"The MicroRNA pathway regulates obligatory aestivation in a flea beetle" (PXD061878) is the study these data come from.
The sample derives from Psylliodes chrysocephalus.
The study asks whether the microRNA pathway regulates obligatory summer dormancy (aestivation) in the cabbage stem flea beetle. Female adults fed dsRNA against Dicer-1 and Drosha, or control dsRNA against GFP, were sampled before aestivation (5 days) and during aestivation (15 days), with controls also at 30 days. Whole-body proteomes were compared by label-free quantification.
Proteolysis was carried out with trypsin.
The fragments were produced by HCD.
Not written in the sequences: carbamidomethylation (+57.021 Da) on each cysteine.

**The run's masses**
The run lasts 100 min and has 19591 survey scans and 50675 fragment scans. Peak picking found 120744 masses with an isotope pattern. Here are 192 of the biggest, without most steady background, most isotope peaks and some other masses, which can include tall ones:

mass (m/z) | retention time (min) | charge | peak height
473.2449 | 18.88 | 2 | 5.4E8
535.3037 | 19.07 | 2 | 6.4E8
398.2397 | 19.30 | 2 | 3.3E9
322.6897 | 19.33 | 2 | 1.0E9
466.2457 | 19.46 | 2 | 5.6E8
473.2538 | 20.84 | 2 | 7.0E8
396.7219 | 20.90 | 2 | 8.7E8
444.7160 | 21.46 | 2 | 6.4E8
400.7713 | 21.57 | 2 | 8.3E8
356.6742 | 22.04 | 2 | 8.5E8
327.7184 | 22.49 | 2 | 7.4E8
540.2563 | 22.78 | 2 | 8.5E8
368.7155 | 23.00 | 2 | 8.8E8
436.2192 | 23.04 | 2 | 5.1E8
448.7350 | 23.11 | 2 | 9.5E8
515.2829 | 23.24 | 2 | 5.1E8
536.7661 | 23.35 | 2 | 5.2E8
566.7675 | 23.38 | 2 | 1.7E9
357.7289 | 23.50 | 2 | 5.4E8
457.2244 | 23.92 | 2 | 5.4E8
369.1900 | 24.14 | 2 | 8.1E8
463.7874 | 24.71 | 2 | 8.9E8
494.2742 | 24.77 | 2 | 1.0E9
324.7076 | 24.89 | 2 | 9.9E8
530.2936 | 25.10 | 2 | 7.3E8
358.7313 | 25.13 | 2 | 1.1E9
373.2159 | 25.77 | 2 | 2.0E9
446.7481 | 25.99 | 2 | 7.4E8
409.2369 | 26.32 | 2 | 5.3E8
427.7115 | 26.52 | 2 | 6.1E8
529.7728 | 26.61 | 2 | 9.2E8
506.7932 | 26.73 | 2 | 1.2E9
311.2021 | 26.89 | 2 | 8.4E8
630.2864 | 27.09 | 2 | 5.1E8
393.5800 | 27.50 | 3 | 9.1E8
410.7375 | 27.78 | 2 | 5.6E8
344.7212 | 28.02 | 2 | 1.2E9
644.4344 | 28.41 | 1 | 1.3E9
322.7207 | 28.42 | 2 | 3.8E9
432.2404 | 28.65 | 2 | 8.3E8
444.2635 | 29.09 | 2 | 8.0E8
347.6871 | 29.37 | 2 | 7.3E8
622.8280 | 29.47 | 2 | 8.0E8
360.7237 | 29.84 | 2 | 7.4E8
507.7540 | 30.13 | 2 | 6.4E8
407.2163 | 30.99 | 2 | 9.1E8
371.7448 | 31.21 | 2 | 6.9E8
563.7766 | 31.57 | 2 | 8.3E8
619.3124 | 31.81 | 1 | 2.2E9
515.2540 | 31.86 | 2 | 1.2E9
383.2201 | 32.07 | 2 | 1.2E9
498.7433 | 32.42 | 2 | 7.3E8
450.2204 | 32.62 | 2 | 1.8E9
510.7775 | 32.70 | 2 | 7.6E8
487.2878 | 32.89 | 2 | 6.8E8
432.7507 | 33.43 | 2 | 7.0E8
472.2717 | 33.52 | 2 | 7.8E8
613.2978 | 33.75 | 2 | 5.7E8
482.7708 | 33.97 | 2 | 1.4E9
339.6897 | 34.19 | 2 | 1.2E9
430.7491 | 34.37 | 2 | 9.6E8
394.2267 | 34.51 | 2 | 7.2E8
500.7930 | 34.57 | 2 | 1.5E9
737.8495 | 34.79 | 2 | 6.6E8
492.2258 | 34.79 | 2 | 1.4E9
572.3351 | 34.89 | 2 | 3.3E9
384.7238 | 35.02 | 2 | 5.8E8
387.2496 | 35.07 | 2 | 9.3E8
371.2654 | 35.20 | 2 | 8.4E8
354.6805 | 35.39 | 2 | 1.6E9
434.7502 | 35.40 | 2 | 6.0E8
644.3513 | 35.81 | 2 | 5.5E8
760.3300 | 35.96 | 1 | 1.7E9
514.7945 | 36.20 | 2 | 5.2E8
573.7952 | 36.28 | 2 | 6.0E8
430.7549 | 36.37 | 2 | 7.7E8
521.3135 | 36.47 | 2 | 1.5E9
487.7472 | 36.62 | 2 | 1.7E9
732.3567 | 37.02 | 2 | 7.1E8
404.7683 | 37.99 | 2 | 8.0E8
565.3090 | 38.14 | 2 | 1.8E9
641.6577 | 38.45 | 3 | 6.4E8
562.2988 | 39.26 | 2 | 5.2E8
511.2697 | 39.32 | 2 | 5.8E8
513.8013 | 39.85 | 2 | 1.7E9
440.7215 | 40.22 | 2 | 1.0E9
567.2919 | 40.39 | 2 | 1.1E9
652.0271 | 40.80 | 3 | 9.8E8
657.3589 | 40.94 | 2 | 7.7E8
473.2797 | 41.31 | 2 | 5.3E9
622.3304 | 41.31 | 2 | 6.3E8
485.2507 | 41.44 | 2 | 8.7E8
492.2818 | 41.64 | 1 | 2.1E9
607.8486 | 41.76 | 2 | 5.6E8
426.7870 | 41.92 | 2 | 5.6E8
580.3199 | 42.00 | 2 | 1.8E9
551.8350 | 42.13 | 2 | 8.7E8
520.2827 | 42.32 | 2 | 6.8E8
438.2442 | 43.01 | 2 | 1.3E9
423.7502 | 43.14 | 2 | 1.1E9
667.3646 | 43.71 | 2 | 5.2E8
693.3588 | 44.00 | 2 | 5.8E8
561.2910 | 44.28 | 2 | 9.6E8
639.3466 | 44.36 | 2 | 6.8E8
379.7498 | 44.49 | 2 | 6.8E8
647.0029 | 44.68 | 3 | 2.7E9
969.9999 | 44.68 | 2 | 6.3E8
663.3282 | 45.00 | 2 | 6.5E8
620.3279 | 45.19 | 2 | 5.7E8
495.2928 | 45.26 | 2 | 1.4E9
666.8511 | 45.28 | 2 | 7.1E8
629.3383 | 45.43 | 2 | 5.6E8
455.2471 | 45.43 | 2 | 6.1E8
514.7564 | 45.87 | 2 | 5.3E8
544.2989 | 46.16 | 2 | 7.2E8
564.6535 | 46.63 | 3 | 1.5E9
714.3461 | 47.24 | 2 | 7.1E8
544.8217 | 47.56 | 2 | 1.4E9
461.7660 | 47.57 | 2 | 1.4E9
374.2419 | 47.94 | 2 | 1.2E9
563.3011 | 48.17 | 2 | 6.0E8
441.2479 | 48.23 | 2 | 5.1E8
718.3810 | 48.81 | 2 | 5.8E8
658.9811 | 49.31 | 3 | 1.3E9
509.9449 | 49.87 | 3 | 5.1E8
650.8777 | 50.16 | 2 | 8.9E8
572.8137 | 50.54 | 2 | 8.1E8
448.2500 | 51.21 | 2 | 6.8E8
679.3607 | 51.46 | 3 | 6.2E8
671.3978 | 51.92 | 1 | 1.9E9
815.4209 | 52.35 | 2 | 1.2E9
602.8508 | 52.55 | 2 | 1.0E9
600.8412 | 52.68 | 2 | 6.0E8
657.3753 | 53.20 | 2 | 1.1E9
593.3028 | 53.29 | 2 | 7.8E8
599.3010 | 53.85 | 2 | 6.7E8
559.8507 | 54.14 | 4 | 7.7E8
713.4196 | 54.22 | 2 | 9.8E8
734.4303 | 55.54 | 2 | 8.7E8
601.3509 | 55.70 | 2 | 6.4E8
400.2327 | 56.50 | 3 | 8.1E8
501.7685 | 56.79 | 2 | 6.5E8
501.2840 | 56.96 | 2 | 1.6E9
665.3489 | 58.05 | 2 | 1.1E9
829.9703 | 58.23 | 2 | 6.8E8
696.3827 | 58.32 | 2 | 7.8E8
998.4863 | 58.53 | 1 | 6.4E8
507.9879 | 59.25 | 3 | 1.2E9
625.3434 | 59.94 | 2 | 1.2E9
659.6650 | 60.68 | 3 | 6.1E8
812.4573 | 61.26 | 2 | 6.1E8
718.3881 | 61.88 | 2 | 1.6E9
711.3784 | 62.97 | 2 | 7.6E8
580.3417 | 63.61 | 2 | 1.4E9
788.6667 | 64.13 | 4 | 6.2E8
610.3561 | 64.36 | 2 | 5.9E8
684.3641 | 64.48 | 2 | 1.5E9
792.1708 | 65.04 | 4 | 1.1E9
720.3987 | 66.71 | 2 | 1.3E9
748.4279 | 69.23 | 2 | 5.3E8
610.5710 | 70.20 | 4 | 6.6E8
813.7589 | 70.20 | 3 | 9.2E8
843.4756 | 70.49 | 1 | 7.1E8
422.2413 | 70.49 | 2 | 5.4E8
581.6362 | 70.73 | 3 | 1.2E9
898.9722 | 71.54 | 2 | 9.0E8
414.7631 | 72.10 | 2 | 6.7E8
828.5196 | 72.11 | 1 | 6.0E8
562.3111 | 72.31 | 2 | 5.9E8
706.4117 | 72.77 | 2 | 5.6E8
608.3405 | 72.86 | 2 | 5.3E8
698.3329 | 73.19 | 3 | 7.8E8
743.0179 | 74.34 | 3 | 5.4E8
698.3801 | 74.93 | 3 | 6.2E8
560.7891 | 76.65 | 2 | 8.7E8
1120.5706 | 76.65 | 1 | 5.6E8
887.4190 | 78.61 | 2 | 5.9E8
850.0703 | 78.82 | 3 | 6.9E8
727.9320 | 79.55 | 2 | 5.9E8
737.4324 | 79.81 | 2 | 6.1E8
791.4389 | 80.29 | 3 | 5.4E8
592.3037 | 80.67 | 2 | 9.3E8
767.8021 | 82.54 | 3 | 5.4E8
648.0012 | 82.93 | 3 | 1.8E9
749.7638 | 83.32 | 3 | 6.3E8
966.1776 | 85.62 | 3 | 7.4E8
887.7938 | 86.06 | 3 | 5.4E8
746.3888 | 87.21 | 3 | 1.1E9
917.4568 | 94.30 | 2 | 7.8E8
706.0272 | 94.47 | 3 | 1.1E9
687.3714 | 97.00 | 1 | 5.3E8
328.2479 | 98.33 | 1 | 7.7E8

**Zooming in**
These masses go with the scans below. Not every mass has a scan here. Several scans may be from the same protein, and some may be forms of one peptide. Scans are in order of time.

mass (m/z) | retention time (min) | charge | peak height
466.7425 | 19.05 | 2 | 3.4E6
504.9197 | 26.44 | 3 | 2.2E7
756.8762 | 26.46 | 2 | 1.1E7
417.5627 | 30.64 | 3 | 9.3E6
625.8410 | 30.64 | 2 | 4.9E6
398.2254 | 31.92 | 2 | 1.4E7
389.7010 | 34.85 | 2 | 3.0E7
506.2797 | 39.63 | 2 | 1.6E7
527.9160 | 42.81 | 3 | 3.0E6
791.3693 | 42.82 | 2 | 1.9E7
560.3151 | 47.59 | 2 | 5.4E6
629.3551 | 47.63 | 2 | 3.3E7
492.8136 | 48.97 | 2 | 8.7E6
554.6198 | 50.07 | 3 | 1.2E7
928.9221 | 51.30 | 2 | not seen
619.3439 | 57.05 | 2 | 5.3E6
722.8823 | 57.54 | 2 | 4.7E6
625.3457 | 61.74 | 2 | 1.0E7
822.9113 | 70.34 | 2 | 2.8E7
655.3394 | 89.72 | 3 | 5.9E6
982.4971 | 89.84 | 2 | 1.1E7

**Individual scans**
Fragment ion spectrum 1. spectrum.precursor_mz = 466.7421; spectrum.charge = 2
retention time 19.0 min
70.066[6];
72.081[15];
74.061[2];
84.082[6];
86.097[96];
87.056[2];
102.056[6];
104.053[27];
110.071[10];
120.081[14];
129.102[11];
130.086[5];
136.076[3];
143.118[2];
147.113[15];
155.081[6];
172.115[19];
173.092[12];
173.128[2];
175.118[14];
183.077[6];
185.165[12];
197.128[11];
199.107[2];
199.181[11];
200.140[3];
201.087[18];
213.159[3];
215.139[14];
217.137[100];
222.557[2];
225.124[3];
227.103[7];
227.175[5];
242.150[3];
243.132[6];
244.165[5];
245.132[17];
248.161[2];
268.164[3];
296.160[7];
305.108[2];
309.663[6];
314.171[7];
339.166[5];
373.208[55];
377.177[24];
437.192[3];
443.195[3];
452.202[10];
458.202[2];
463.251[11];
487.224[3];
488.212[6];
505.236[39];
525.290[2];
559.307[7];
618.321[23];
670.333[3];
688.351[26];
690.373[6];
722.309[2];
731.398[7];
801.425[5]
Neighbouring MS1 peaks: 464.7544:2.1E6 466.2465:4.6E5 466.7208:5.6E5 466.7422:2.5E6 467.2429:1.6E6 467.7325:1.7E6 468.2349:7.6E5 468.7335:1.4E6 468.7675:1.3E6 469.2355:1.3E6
Peptide: MIESVPEK 99%
Peak annotations: 70.066 (imm. P) | 72.081 (imm. V) | 84.082 (imm. K-NH3) | 86.097 (imm. L/I) | 102.056 (imm. E) | 104.053 (imm. M) | 129.102 (y1-H2O) | 130.086 (y1-NH3) | 147.113 (y1) | 197.128 (int VP) | 199.107 (int PE-CO) | 215.139 (int IE-CO) | 217.137 (a2) | 225.124 (int IE-H2O) | 227.103 (int PE) | 243.132 (int IE) | 245.132 (b2) | 373.208 (y3) | 443.195 (b4-H2O) | 559.307 (y5) | 688.351 (y6)

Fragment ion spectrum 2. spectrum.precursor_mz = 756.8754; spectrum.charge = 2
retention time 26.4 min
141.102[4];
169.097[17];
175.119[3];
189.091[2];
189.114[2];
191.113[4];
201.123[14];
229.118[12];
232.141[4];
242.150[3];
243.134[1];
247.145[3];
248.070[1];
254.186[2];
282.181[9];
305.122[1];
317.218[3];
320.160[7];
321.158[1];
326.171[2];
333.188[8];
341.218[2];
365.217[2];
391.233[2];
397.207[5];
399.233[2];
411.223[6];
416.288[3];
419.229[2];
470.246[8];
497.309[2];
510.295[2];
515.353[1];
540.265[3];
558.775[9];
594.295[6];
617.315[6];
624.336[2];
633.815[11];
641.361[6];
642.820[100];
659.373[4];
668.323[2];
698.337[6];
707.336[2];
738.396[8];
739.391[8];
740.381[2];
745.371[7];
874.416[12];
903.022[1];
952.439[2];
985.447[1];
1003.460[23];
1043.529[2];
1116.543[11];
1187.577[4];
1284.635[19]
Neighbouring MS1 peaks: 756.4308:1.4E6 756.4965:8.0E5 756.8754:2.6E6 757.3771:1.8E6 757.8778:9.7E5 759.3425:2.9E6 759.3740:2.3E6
Peptide: VEPAIEEQFHTGR 99%
Peak annotations: 141.102 (int PA-CO) | 169.097 (int PA) | 175.119 (y1) | 201.123 (a2) | 229.118 (b2) | 232.141 (y2) | 243.134 (int IE) | 282.181 (int PAI) | 326.171 (b3) | 333.188 (y3) | 397.207 (b4) | 411.223 (int EPAI) | 470.246 (y4) | 510.295 (b5) | 540.265 (int PAIEE) | 558.775 (y9^2) | 594.295 (y10^2) | 617.315 (y5) | 633.815 (y11-H2O^2) | 642.820 (y11^2) | 668.323 (int PAIEEQ) | 698.337 (y12-H2O^2) | 707.336 (y12^2) | 745.371 (y6) | 874.416 (y7) | 985.447 (y8-H2O) | 1003.460 (y8) | 1116.543 (y9) | 1187.577 (y10) | 1284.635 (y11)

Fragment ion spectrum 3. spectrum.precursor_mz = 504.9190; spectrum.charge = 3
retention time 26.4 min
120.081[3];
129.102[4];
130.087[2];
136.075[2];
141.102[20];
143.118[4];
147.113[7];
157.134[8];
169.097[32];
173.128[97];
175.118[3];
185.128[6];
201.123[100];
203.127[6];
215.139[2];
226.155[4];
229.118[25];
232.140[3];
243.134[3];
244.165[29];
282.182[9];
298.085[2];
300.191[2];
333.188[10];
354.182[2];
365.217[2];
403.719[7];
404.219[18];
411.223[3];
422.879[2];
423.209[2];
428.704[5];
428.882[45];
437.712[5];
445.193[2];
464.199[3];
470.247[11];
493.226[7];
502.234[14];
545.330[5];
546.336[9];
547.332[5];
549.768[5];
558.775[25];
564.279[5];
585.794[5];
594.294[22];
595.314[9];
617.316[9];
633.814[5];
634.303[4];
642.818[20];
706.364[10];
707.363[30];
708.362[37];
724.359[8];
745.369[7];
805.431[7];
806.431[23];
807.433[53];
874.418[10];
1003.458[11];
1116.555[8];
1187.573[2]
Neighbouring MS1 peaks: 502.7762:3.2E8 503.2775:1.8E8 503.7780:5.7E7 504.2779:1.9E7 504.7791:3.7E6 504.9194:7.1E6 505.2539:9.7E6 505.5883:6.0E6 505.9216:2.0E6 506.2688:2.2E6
Same neutral mass as scan 2, at another charge and at about the same time. Shared peaks include scan 2's y6, y7, y8, y9, y9^2, y10, y10^2 and y11^2.
Peptide: VEPAIEEQFHTGR 99%
Peak annotations: 120.081 (imm. F) | 175.118 (y1) | 201.123 (a2) | 229.118 (b2) | 232.140 (y2) | 282.182 (int PAI) | 333.188 (y3) | 411.223 (int EPAI) | 428.704 (y7-H2O^2) | 428.882 (y11^3) | 437.712 (y7^2) | 470.247 (y4) | 493.226 (y8-H2O^2) | 502.234 (y8^2) | 549.768 (y9-H2O^2) | 558.775 (y9^2) | 594.294 (y10^2) | 617.316 (y5) | 633.814 (y11-H2O^2) | 634.303 (y11-NH3^2) | 642.818 (y11^2) | 745.369 (y6) | 874.418 (y7) | 1003.458 (y8) | 1116.555 (y9) | 1187.573 (y10)

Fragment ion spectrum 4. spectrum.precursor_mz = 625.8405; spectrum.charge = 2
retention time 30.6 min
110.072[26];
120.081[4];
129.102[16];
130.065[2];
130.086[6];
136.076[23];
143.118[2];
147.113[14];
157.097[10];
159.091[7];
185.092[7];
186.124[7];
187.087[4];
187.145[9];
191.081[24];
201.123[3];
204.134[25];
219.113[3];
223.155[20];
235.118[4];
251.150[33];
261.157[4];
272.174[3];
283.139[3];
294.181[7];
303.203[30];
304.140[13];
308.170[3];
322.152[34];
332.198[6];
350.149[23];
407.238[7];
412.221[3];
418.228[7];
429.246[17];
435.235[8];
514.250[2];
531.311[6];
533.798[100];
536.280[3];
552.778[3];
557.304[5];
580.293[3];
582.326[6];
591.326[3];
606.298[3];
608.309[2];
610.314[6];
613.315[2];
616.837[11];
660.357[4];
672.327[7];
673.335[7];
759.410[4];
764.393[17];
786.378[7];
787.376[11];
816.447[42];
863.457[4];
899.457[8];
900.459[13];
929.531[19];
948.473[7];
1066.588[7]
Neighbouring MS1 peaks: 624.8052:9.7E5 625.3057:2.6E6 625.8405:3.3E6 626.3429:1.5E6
Peptide: SPHLGVELDVGK 99%
Peak annotations: 110.072 (imm. H) | 129.102 (y1-H2O) | 130.086 (y1-NH3) | 147.113 (y1) | 157.097 (a2) | 185.092 (b2) | 186.124 (y2-H2O) | 204.134 (y2) | 223.155 (int HL-CO) | 235.118 (int PH) | 251.150 (int HL) | 303.203 (y3) | 304.140 (b3-H2O) | 308.170 (int HLG) | 322.152 (b3) | 407.238 (a4) | 418.228 (y4) | 435.235 (b4) | 531.311 (y5) | 533.798 (y10^2) | 582.326 (y11^2) | 591.326 (b6) | 616.837 (precursor-H2O^2) | 660.357 (y6) | 816.447 (y8) | 929.531 (y9) | 948.473 (b9) | 1066.588 (y10)

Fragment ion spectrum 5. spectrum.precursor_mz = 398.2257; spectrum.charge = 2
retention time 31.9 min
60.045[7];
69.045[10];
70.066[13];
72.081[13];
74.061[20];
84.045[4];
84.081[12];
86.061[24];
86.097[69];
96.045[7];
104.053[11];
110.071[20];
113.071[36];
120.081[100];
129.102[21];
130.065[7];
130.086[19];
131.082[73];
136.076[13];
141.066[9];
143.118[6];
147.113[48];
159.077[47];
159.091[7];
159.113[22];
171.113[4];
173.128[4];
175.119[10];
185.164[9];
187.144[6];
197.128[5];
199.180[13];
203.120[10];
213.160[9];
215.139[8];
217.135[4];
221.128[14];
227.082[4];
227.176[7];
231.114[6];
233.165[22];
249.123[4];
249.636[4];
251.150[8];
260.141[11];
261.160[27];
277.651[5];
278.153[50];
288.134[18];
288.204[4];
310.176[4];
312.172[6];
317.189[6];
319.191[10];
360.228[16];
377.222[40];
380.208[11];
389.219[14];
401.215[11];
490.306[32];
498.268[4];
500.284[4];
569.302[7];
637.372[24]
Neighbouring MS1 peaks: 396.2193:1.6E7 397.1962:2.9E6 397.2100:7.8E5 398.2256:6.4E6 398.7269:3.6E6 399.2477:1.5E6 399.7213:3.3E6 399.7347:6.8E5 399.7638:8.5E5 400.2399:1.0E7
Peptide: GTFLVMK 99%
Peak annotations: 72.081 (imm. V) | 74.061 (imm. T) | 84.081 (imm. K-NH3) | 86.097 (imm. L/I) | 104.053 (imm. M) | 120.081 (imm. F) | 129.102 (y1-H2O) | 130.086 (y1-NH3) | 131.082 (a2) | 141.066 (b2-H2O) | 147.113 (y1) | 159.077 (b2) | 185.164 (int LV-CO) | 203.120 (int VM-CO) | 213.160 (int LV) | 221.128 (int TF-CO) | 231.114 (int VM) | 233.165 (int FL-CO) | 249.123 (int TF) | 260.141 (y2-H2O) | 261.160 (int FL) | 278.153 (y2) | 288.134 (b3-H2O) | 319.191 (y5^2) | 360.228 (int FLV) | 377.222 (y3) | 389.219 (precursor-H2O^2) | 401.215 (b4-H2O) | 490.306 (y4) | 500.284 (b5-H2O) | 637.372 (y5)

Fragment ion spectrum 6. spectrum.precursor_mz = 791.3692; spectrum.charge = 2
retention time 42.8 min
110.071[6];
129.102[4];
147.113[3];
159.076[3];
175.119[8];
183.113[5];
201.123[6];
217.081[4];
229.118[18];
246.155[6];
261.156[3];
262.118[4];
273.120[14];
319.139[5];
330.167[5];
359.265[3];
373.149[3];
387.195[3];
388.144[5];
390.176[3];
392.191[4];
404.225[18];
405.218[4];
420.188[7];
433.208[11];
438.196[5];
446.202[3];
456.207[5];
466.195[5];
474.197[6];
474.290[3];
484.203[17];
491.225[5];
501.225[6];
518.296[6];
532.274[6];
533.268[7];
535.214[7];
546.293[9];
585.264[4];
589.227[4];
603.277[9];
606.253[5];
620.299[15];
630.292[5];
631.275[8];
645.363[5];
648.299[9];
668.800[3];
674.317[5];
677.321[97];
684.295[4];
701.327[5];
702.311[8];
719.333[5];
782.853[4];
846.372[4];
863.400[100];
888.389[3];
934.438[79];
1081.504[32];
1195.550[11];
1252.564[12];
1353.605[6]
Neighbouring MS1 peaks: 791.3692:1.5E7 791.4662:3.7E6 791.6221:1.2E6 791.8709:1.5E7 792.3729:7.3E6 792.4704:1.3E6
Peptide: LDTGNFAWGSEGTAR 99%
Peak annotations: 159.076 (int TG) | 175.119 (y1) | 201.123 (a2) | 217.081 (int DT) | 229.118 (b2) | 246.155 (y2) | 262.118 (int NF) | 273.120 (int TGN) | 319.139 (int GNF) | 330.167 (b3) | 388.144 (int DTGN) | 390.176 (int GNFA) | 404.225 (y4) | 420.188 (int TGNF) | 484.203 (b5-NH3) | 501.225 (b5) | 533.268 (y5) | 603.277 (y6-NH3) | 620.299 (y6) | 630.292 (b6-H2O) | 631.275 (b6-NH3) | 648.299 (b6) | 668.800 (y13-NH3^2) | 677.321 (y7) | 701.327 (b7-H2O) | 702.311 (b7-NH3) | 719.333 (b7) | 782.853 (precursor-NH3^2) | 846.372 (y8-NH3) | 863.400 (y8) | 888.389 (b8-NH3) | 934.438 (y9) | 1081.504 (y10) | 1195.550 (y11) | 1252.564 (y12)

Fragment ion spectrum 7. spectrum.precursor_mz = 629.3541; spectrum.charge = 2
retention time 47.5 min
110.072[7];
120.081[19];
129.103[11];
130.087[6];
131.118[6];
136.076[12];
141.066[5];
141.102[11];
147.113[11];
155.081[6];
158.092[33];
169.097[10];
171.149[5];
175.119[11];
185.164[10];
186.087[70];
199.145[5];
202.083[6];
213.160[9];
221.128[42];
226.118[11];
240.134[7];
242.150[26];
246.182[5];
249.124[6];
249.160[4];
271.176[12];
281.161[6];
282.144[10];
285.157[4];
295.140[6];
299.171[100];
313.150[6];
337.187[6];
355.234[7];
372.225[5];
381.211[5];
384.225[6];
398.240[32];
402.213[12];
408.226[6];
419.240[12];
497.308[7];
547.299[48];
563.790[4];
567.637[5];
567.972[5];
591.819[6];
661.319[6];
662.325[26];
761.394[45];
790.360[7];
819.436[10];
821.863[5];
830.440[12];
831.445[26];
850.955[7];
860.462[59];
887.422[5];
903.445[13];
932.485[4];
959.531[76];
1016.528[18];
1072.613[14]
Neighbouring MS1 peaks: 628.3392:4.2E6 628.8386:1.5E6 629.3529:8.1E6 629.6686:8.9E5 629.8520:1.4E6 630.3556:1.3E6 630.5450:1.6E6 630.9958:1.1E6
Peptide: NAIVVVDGAPFR 99%
Peak annotations: 120.081 (imm. F) | 141.102 (int AP-CO) | 158.092 (a2) | 169.097 (int AP) | 171.149 (int VV-CO) | 175.119 (y1) | 185.164 (int IV-CO) | 186.087 (b2) | 199.145 (int VV) | 213.160 (int IV) | 226.118 (int GAP) | 271.176 (a3) | 281.161 (b3-H2O) | 282.144 (b3-NH3) | 299.171 (b3) | 381.211 (b4-NH3) | 398.240 (b4) | 402.213 (y3-NH3) | 419.240 (y3) | 497.308 (b5) | 547.299 (y5) | 662.325 (y6) | 761.394 (y7) | 860.462 (y8) | 959.531 (y9) | 1072.613 (y10)

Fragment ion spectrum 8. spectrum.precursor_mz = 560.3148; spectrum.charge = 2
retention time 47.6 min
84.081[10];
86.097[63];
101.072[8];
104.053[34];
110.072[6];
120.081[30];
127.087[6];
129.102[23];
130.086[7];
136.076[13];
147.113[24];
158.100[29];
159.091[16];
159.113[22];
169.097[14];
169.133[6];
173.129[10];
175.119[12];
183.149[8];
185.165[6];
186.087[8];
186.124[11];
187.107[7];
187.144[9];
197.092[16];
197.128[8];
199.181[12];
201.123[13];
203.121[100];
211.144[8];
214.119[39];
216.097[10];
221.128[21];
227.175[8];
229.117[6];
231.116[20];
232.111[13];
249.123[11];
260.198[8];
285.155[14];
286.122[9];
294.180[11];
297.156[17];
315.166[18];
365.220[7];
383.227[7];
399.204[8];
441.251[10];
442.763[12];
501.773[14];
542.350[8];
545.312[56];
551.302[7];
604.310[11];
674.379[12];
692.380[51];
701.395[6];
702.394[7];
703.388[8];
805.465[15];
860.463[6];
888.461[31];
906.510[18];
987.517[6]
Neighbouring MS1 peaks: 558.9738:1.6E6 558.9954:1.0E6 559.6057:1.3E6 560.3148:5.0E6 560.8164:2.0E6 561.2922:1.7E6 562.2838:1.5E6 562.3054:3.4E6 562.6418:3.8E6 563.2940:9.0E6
Peptide: VNTLFPGMIK 99%
Peak annotations: 84.081 (imm. K-NH3) | 86.097 (imm. L/I) | 104.053 (imm. M) | 120.081 (imm. F) | 129.102 (y1-H2O) | 130.086 (y1-NH3) | 147.113 (y1) | 186.124 (a2) | 197.092 (b2-NH3) | 214.119 (b2) | 216.097 (int NT) | 260.198 (y2) | 286.122 (int PGM) | 297.156 (b3-H2O) | 315.166 (b3) | 399.204 (int PGMI) | 501.773 (y9-H2O^2) | 545.312 (y5) | 692.380 (y6) | 805.465 (y7) | 906.510 (y8)

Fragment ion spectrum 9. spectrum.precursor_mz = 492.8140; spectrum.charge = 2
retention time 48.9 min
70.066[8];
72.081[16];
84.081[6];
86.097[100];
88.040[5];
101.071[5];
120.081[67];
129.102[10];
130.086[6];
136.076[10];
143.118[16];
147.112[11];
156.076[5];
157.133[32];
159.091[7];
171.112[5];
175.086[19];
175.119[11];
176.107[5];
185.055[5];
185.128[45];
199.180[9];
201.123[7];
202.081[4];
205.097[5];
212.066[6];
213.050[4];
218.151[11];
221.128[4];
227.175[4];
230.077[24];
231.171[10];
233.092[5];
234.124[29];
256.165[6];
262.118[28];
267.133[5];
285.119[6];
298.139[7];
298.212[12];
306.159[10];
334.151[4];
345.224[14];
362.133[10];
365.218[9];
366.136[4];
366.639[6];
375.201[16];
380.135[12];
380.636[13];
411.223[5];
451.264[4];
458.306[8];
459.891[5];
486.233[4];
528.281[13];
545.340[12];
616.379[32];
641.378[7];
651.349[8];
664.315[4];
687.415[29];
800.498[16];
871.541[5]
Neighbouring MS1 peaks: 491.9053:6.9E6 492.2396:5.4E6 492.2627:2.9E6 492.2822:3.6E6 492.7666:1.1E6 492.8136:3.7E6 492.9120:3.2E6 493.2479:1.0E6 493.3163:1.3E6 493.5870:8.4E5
Peptide: LALAASLGLR 99%
Peak annotations: 86.097 (imm. L/I) | 157.133 (a2) | 175.119 (y1) | 185.128 (b2) | 256.165 (int ALA) | 298.212 (b3) | 345.224 (y3) | 458.306 (y4) | 545.340 (y5) | 616.379 (y6) | 687.415 (y7) | 800.498 (y8) | 871.541 (y9)

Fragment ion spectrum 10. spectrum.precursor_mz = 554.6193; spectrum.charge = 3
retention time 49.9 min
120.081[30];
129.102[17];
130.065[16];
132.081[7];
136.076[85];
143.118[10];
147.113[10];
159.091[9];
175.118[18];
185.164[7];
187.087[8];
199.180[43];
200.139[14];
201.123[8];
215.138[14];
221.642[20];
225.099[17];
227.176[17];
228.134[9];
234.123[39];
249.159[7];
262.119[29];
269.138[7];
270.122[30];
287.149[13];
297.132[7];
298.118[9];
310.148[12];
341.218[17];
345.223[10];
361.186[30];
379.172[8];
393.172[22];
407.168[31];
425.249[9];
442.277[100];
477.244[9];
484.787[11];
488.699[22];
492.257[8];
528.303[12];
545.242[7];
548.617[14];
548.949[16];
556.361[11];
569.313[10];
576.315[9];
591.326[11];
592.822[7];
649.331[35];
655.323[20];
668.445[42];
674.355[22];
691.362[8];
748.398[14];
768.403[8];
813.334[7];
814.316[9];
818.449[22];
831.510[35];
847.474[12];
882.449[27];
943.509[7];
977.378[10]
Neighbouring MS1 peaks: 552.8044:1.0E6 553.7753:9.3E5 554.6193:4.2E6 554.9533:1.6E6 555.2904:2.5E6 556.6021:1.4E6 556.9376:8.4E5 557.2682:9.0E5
Peptide: QWYESHYILPLGR 99%
Peak annotations: 136.076 (imm. Y) | 159.091 (imm. W) | 175.118 (y1) | 199.180 (int IL-CO) | 221.642 (y4^2) | 225.099 (int SH) | 227.176 (int IL) | 287.149 (a2) | 297.132 (b2-H2O) | 298.118 (b2-NH3) | 345.223 (y3) | 407.168 (b6-H2O^2) | 425.249 (y4-NH3) | 442.277 (y4) | 484.787 (y8^2) | 488.699 (b7-H2O^2) | 528.303 (y9^2) | 545.242 (b8-H2O^2) | 548.617 (precursor-H2O^3) | 548.949 (precursor-H2O^3 isotope) | 592.822 (y10^2) | 668.445 (y6) | 674.355 (y11^2) | 813.334 (b6-H2O) | 814.316 (b6-NH3) | 831.510 (y7) | 977.378 (b7-NH3)
Probably mixed in: NFVVPELHGP/2 at m/z 554.79, with 262.119 (b2) | 310.148 (y3) | 361.186 (b3) | 649.331 (y6) | 748.398 (y7)

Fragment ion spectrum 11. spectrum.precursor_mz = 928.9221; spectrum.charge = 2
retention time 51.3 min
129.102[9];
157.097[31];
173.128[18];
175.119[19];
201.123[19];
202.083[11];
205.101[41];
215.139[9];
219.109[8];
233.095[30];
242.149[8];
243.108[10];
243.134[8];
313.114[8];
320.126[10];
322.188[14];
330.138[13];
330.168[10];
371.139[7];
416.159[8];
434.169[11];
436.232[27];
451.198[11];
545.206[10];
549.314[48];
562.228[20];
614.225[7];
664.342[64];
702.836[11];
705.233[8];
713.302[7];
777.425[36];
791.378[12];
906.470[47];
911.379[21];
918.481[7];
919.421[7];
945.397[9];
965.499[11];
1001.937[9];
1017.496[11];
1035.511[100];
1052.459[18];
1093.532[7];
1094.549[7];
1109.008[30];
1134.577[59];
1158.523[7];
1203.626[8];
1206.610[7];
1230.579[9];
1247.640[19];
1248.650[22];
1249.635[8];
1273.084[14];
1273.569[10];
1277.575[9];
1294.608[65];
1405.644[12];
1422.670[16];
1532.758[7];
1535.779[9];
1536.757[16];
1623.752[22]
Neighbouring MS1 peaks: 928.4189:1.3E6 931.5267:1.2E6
Peptide: unassigned

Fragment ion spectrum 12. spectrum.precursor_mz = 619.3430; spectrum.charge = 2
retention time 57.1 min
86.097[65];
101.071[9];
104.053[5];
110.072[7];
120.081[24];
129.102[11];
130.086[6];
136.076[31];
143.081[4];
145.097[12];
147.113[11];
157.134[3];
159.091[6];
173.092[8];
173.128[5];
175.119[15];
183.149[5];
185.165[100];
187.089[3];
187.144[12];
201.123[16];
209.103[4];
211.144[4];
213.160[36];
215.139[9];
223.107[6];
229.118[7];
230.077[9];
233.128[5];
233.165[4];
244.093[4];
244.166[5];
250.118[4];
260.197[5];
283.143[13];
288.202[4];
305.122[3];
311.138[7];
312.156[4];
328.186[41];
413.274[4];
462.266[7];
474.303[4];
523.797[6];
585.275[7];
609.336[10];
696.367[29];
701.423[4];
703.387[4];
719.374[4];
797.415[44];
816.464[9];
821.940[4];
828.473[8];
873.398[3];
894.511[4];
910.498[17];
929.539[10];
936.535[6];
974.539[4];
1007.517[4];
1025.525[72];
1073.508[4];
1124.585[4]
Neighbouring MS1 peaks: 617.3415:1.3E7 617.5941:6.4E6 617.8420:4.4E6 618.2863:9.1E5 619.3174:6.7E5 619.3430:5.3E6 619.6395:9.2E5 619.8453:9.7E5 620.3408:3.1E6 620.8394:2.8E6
Peptide: LVDLTSFTSVR 99%
Peak annotations: 86.097 (imm. L/I) | 120.081 (imm. F) | 175.119 (y1) | 185.165 (a2) | 187.144 (int LT-CO) | 201.123 (int DL-CO) | 213.160 (b2) | 215.139 (int LT) | 229.118 (int DL) | 328.186 (b3) | 462.266 (y4) | 609.336 (y5) | 696.367 (y6) | 797.415 (y7) | 910.498 (y8) | 1007.517 (y9-H2O) | 1025.525 (y9) | 1124.585 (y10)

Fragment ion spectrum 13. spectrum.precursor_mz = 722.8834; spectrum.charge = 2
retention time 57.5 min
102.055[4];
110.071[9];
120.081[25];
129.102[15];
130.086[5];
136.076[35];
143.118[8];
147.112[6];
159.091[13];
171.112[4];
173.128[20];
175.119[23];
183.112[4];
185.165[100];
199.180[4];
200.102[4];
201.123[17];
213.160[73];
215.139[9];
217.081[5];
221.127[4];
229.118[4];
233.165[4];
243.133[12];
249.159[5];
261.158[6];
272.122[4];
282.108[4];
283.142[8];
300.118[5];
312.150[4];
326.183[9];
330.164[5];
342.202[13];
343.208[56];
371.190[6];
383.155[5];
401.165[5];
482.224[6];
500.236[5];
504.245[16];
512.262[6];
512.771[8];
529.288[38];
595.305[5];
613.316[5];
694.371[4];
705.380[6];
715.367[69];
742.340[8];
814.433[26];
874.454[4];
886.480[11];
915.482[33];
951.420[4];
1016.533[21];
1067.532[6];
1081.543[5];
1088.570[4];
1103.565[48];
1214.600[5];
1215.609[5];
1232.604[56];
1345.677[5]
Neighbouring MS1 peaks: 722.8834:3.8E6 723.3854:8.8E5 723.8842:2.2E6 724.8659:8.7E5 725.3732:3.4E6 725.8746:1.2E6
Peptide: VLESTTVWWPAR 99%
Peak annotations: 102.055 (imm. E) | 159.091 (imm. W) | 173.128 (int TV-CO) | 175.119 (y1) | 183.112 (int TV-H2O) | 185.165 (a2) | 201.123 (int TV) | 213.160 (b2) | 215.139 (int LE-CO) | 217.081 (int ES) | 243.133 (int LE) | 326.183 (y3-NH3) | 330.164 (int LES) | 342.202 (b3) | 343.208 (y3) | 529.288 (y4) | 613.316 (b6-H2O) | 715.367 (y5) | 814.433 (y6) | 915.482 (y7) | 1016.533 (y8) | 1103.565 (y9) | 1214.600 (y10-H2O) | 1215.609 (y10-H2O isotope) | 1232.604 (y10) | 1345.677 (y11)

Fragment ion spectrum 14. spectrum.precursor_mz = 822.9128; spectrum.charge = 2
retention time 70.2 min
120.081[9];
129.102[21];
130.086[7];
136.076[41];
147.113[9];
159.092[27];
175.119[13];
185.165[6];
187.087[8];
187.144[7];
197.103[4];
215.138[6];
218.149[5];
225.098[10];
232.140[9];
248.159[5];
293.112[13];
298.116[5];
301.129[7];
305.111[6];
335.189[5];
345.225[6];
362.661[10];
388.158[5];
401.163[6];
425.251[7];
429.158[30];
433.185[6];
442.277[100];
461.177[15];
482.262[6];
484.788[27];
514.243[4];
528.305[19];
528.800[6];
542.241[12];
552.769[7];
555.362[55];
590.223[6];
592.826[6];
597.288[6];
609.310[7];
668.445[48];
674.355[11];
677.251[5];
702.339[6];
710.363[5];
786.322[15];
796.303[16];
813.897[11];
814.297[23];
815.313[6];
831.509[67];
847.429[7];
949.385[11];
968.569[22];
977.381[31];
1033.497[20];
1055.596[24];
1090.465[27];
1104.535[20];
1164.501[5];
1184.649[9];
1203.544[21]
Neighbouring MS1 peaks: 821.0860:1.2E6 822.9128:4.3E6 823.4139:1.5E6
Against scan 10, this peptide measures about 17.03 Da lighter. The peaks in common include scan 10's y3, y4, y6, y7, y8^2, y9^2, y10^2 and y11^2.
Peptide: (-17.03)-QWYESHYILPLGR 99%
Peak annotations: 136.076 (imm. Y) | 159.092 (imm. W) | 175.119 (y1) | 197.103 (int SH-CO) | 225.098 (int SH) | 232.140 (y2) | 293.112 (int YE) | 298.116 (b2) | 301.129 (int HY) | 345.225 (y3) | 425.251 (y4-NH3) | 433.185 (a3) | 442.277 (y4) | 461.177 (b3) | 484.788 (y8^2) | 528.305 (y9^2) | 555.362 (y5) | 590.223 (b4) | 592.826 (y10^2) | 668.445 (y6) | 674.355 (y11^2) | 677.251 (b5) | 796.303 (b6-H2O) | 813.897 (precursor-H2O^2) | 831.509 (y7) | 949.385 (a7) | 968.569 (y8) | 977.381 (b7) | 1055.596 (y9) | 1090.465 (b8) | 1184.649 (y10) | 1203.544 (b9)

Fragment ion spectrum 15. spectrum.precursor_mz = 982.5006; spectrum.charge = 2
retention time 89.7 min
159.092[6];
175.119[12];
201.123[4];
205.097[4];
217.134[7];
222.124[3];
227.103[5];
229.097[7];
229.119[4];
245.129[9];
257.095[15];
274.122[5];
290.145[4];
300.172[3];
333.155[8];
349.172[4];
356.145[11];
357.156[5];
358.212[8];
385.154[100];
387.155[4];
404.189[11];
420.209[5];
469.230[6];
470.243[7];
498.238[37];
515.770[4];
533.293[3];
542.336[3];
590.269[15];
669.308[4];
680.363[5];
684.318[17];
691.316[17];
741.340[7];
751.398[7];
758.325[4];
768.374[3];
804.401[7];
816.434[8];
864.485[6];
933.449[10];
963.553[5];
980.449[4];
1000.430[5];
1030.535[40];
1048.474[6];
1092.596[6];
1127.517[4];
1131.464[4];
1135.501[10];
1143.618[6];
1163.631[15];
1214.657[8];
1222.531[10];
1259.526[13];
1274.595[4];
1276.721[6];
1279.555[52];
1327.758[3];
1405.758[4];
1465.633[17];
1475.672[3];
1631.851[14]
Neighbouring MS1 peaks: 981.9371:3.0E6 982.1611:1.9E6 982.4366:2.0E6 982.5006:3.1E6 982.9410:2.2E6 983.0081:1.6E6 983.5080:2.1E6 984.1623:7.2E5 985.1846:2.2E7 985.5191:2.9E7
Peptide: FGQPEEIAEVIAFLASDK 99%
Peak annotations: 205.097 (b2) | 333.155 (b3) | 349.172 (y3) | 420.209 (y4) | 533.293 (y5) | 680.363 (y6) | 751.398 (y7) | 816.434 (y15^2) | 864.485 (y8) | 963.553 (y9) | 1092.596 (y10) | 1163.631 (y11) | 1276.721 (y12) | 1405.758 (y13) | 1631.851 (y15)

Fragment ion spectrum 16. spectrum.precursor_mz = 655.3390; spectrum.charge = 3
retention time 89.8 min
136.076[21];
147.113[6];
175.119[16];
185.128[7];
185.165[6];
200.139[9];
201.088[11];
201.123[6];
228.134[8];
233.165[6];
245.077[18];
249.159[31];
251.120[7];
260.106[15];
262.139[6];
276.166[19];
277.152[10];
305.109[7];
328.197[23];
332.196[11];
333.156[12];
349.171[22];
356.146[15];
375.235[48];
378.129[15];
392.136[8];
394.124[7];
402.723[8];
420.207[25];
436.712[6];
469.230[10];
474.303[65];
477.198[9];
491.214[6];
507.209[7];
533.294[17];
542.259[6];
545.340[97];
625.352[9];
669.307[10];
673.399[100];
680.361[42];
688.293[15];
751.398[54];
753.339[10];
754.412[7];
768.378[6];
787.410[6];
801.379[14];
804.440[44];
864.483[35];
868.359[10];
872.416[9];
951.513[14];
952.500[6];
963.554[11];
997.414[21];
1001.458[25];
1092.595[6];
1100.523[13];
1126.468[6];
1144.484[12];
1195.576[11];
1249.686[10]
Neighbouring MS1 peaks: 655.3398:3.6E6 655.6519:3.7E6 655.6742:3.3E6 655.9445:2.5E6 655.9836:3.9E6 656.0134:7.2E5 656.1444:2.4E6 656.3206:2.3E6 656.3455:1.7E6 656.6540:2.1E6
The same neutral mass as scan 15, in a different charge state and at about the same time. Shared peaks include that scan's y3, y4, y5, y6, y7, y8, y9 and y10.
Peptide: FGQPEEIAEVIAFLASDK 99%
Peak annotations: 147.113 (y1) | 262.139 (y2) | 332.196 (int IAF) | 333.156 (b3) | 349.171 (y3) | 356.146 (int PEE) | 420.207 (y4) | 469.230 (int PEEI) | 533.294 (y5) | 669.307 (int PEEIAE) | 680.361 (y6) | 688.293 (b6) | 751.398 (y7) | 801.379 (b7) | 864.483 (y8) | 872.416 (b8) | 963.554 (y9) | 1001.458 (b9) | 1092.595 (y10) | 1100.523 (b10)

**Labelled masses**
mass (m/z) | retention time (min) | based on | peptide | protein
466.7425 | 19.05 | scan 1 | MIESVPEK | (3R)-3-hydroxyacyl-CoA dehydrogenase (A0A9P0D606)
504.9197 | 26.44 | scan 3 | VEPAIEEQFHTGR | 40S ribosomal protein S8 (A0A9P0GAX2)
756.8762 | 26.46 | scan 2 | VEPAIEEQFHTGR | 40S ribosomal protein S8 (A0A9P0GAX2)
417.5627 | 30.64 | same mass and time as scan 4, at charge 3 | SPHLGVELDVGK | (3R)-3-hydroxyacyl-CoA dehydrogenase (A0A9P0D606)
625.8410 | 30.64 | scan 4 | SPHLGVELDVGK | (3R)-3-hydroxyacyl-CoA dehydrogenase (A0A9P0D606)
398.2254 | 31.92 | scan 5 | GTFLVMK | (3R)-3-hydroxyacyl-CoA dehydrogenase (A0A9P0D606)
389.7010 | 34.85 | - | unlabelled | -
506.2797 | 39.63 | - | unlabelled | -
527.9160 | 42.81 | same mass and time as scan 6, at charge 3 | LDTGNFAWGSEGTAR | 40S ribosomal protein S8 (A0A9P0GAX2)
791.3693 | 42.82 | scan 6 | LDTGNFAWGSEGTAR | 40S ribosomal protein S8 (A0A9P0GAX2)
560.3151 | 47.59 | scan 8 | VNTLFPGMIK | (3R)-3-hydroxyacyl-CoA dehydrogenase (A0A9P0D606)
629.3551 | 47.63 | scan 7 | NAIVVVDGAPFR | 40S ribosomal protein S8 (A0A9P0GAX2)
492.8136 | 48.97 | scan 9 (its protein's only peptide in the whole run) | LALAASLGLR | GHMP kinase N-terminal domain-containing protein (A0A9P0CZL2) (rests on one peptide)
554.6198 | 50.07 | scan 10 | QWYESHYILPLGR | 40S ribosomal protein S8 (A0A9P0GAX2)
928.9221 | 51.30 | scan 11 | unlabelled | -
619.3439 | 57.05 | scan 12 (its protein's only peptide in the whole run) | LVDLTSFTSVR | Uncharacterized protein (A0A9P0GIC1) (rests on one peptide)
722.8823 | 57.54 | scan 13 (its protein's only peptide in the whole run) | VLESTTVWWPAR | Uncharacterized protein (A0A9P0CJX3) (rests on one peptide)
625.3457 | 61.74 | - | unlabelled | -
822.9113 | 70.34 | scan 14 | (-17.03)-QWYESHYILPLGR | 40S ribosomal protein S8 (A0A9P0GAX2)
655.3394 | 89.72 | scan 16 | FGQPEEIAEVIAFLASDK | (3R)-3-hydroxyacyl-CoA dehydrogenase (A0A9P0D606)
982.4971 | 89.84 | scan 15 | FGQPEEIAEVIAFLASDK | (3R)-3-hydroxyacyl-CoA dehydrogenase (A0A9P0D606)

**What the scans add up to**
- Scans 1, 4, 5, 8, 15 and 16: 5 peptides of (3R)-3-hydroxyacyl-CoA dehydrogenase (PSYICH_LOCUS10831, A0A9P0D606). These scans cover residues 55-66, 118-124, 183-192, 195-202 and 216-233 of its 247 residues.
- Scans 2, 3, 6, 7, 10 and 14: 4 peptides of 40S ribosomal protein S8 (PSYICH_LOCUS3576, A0A9P0GAX2). These scans cover residues 60-74, 99-123 and 158-170 of its 208 residues.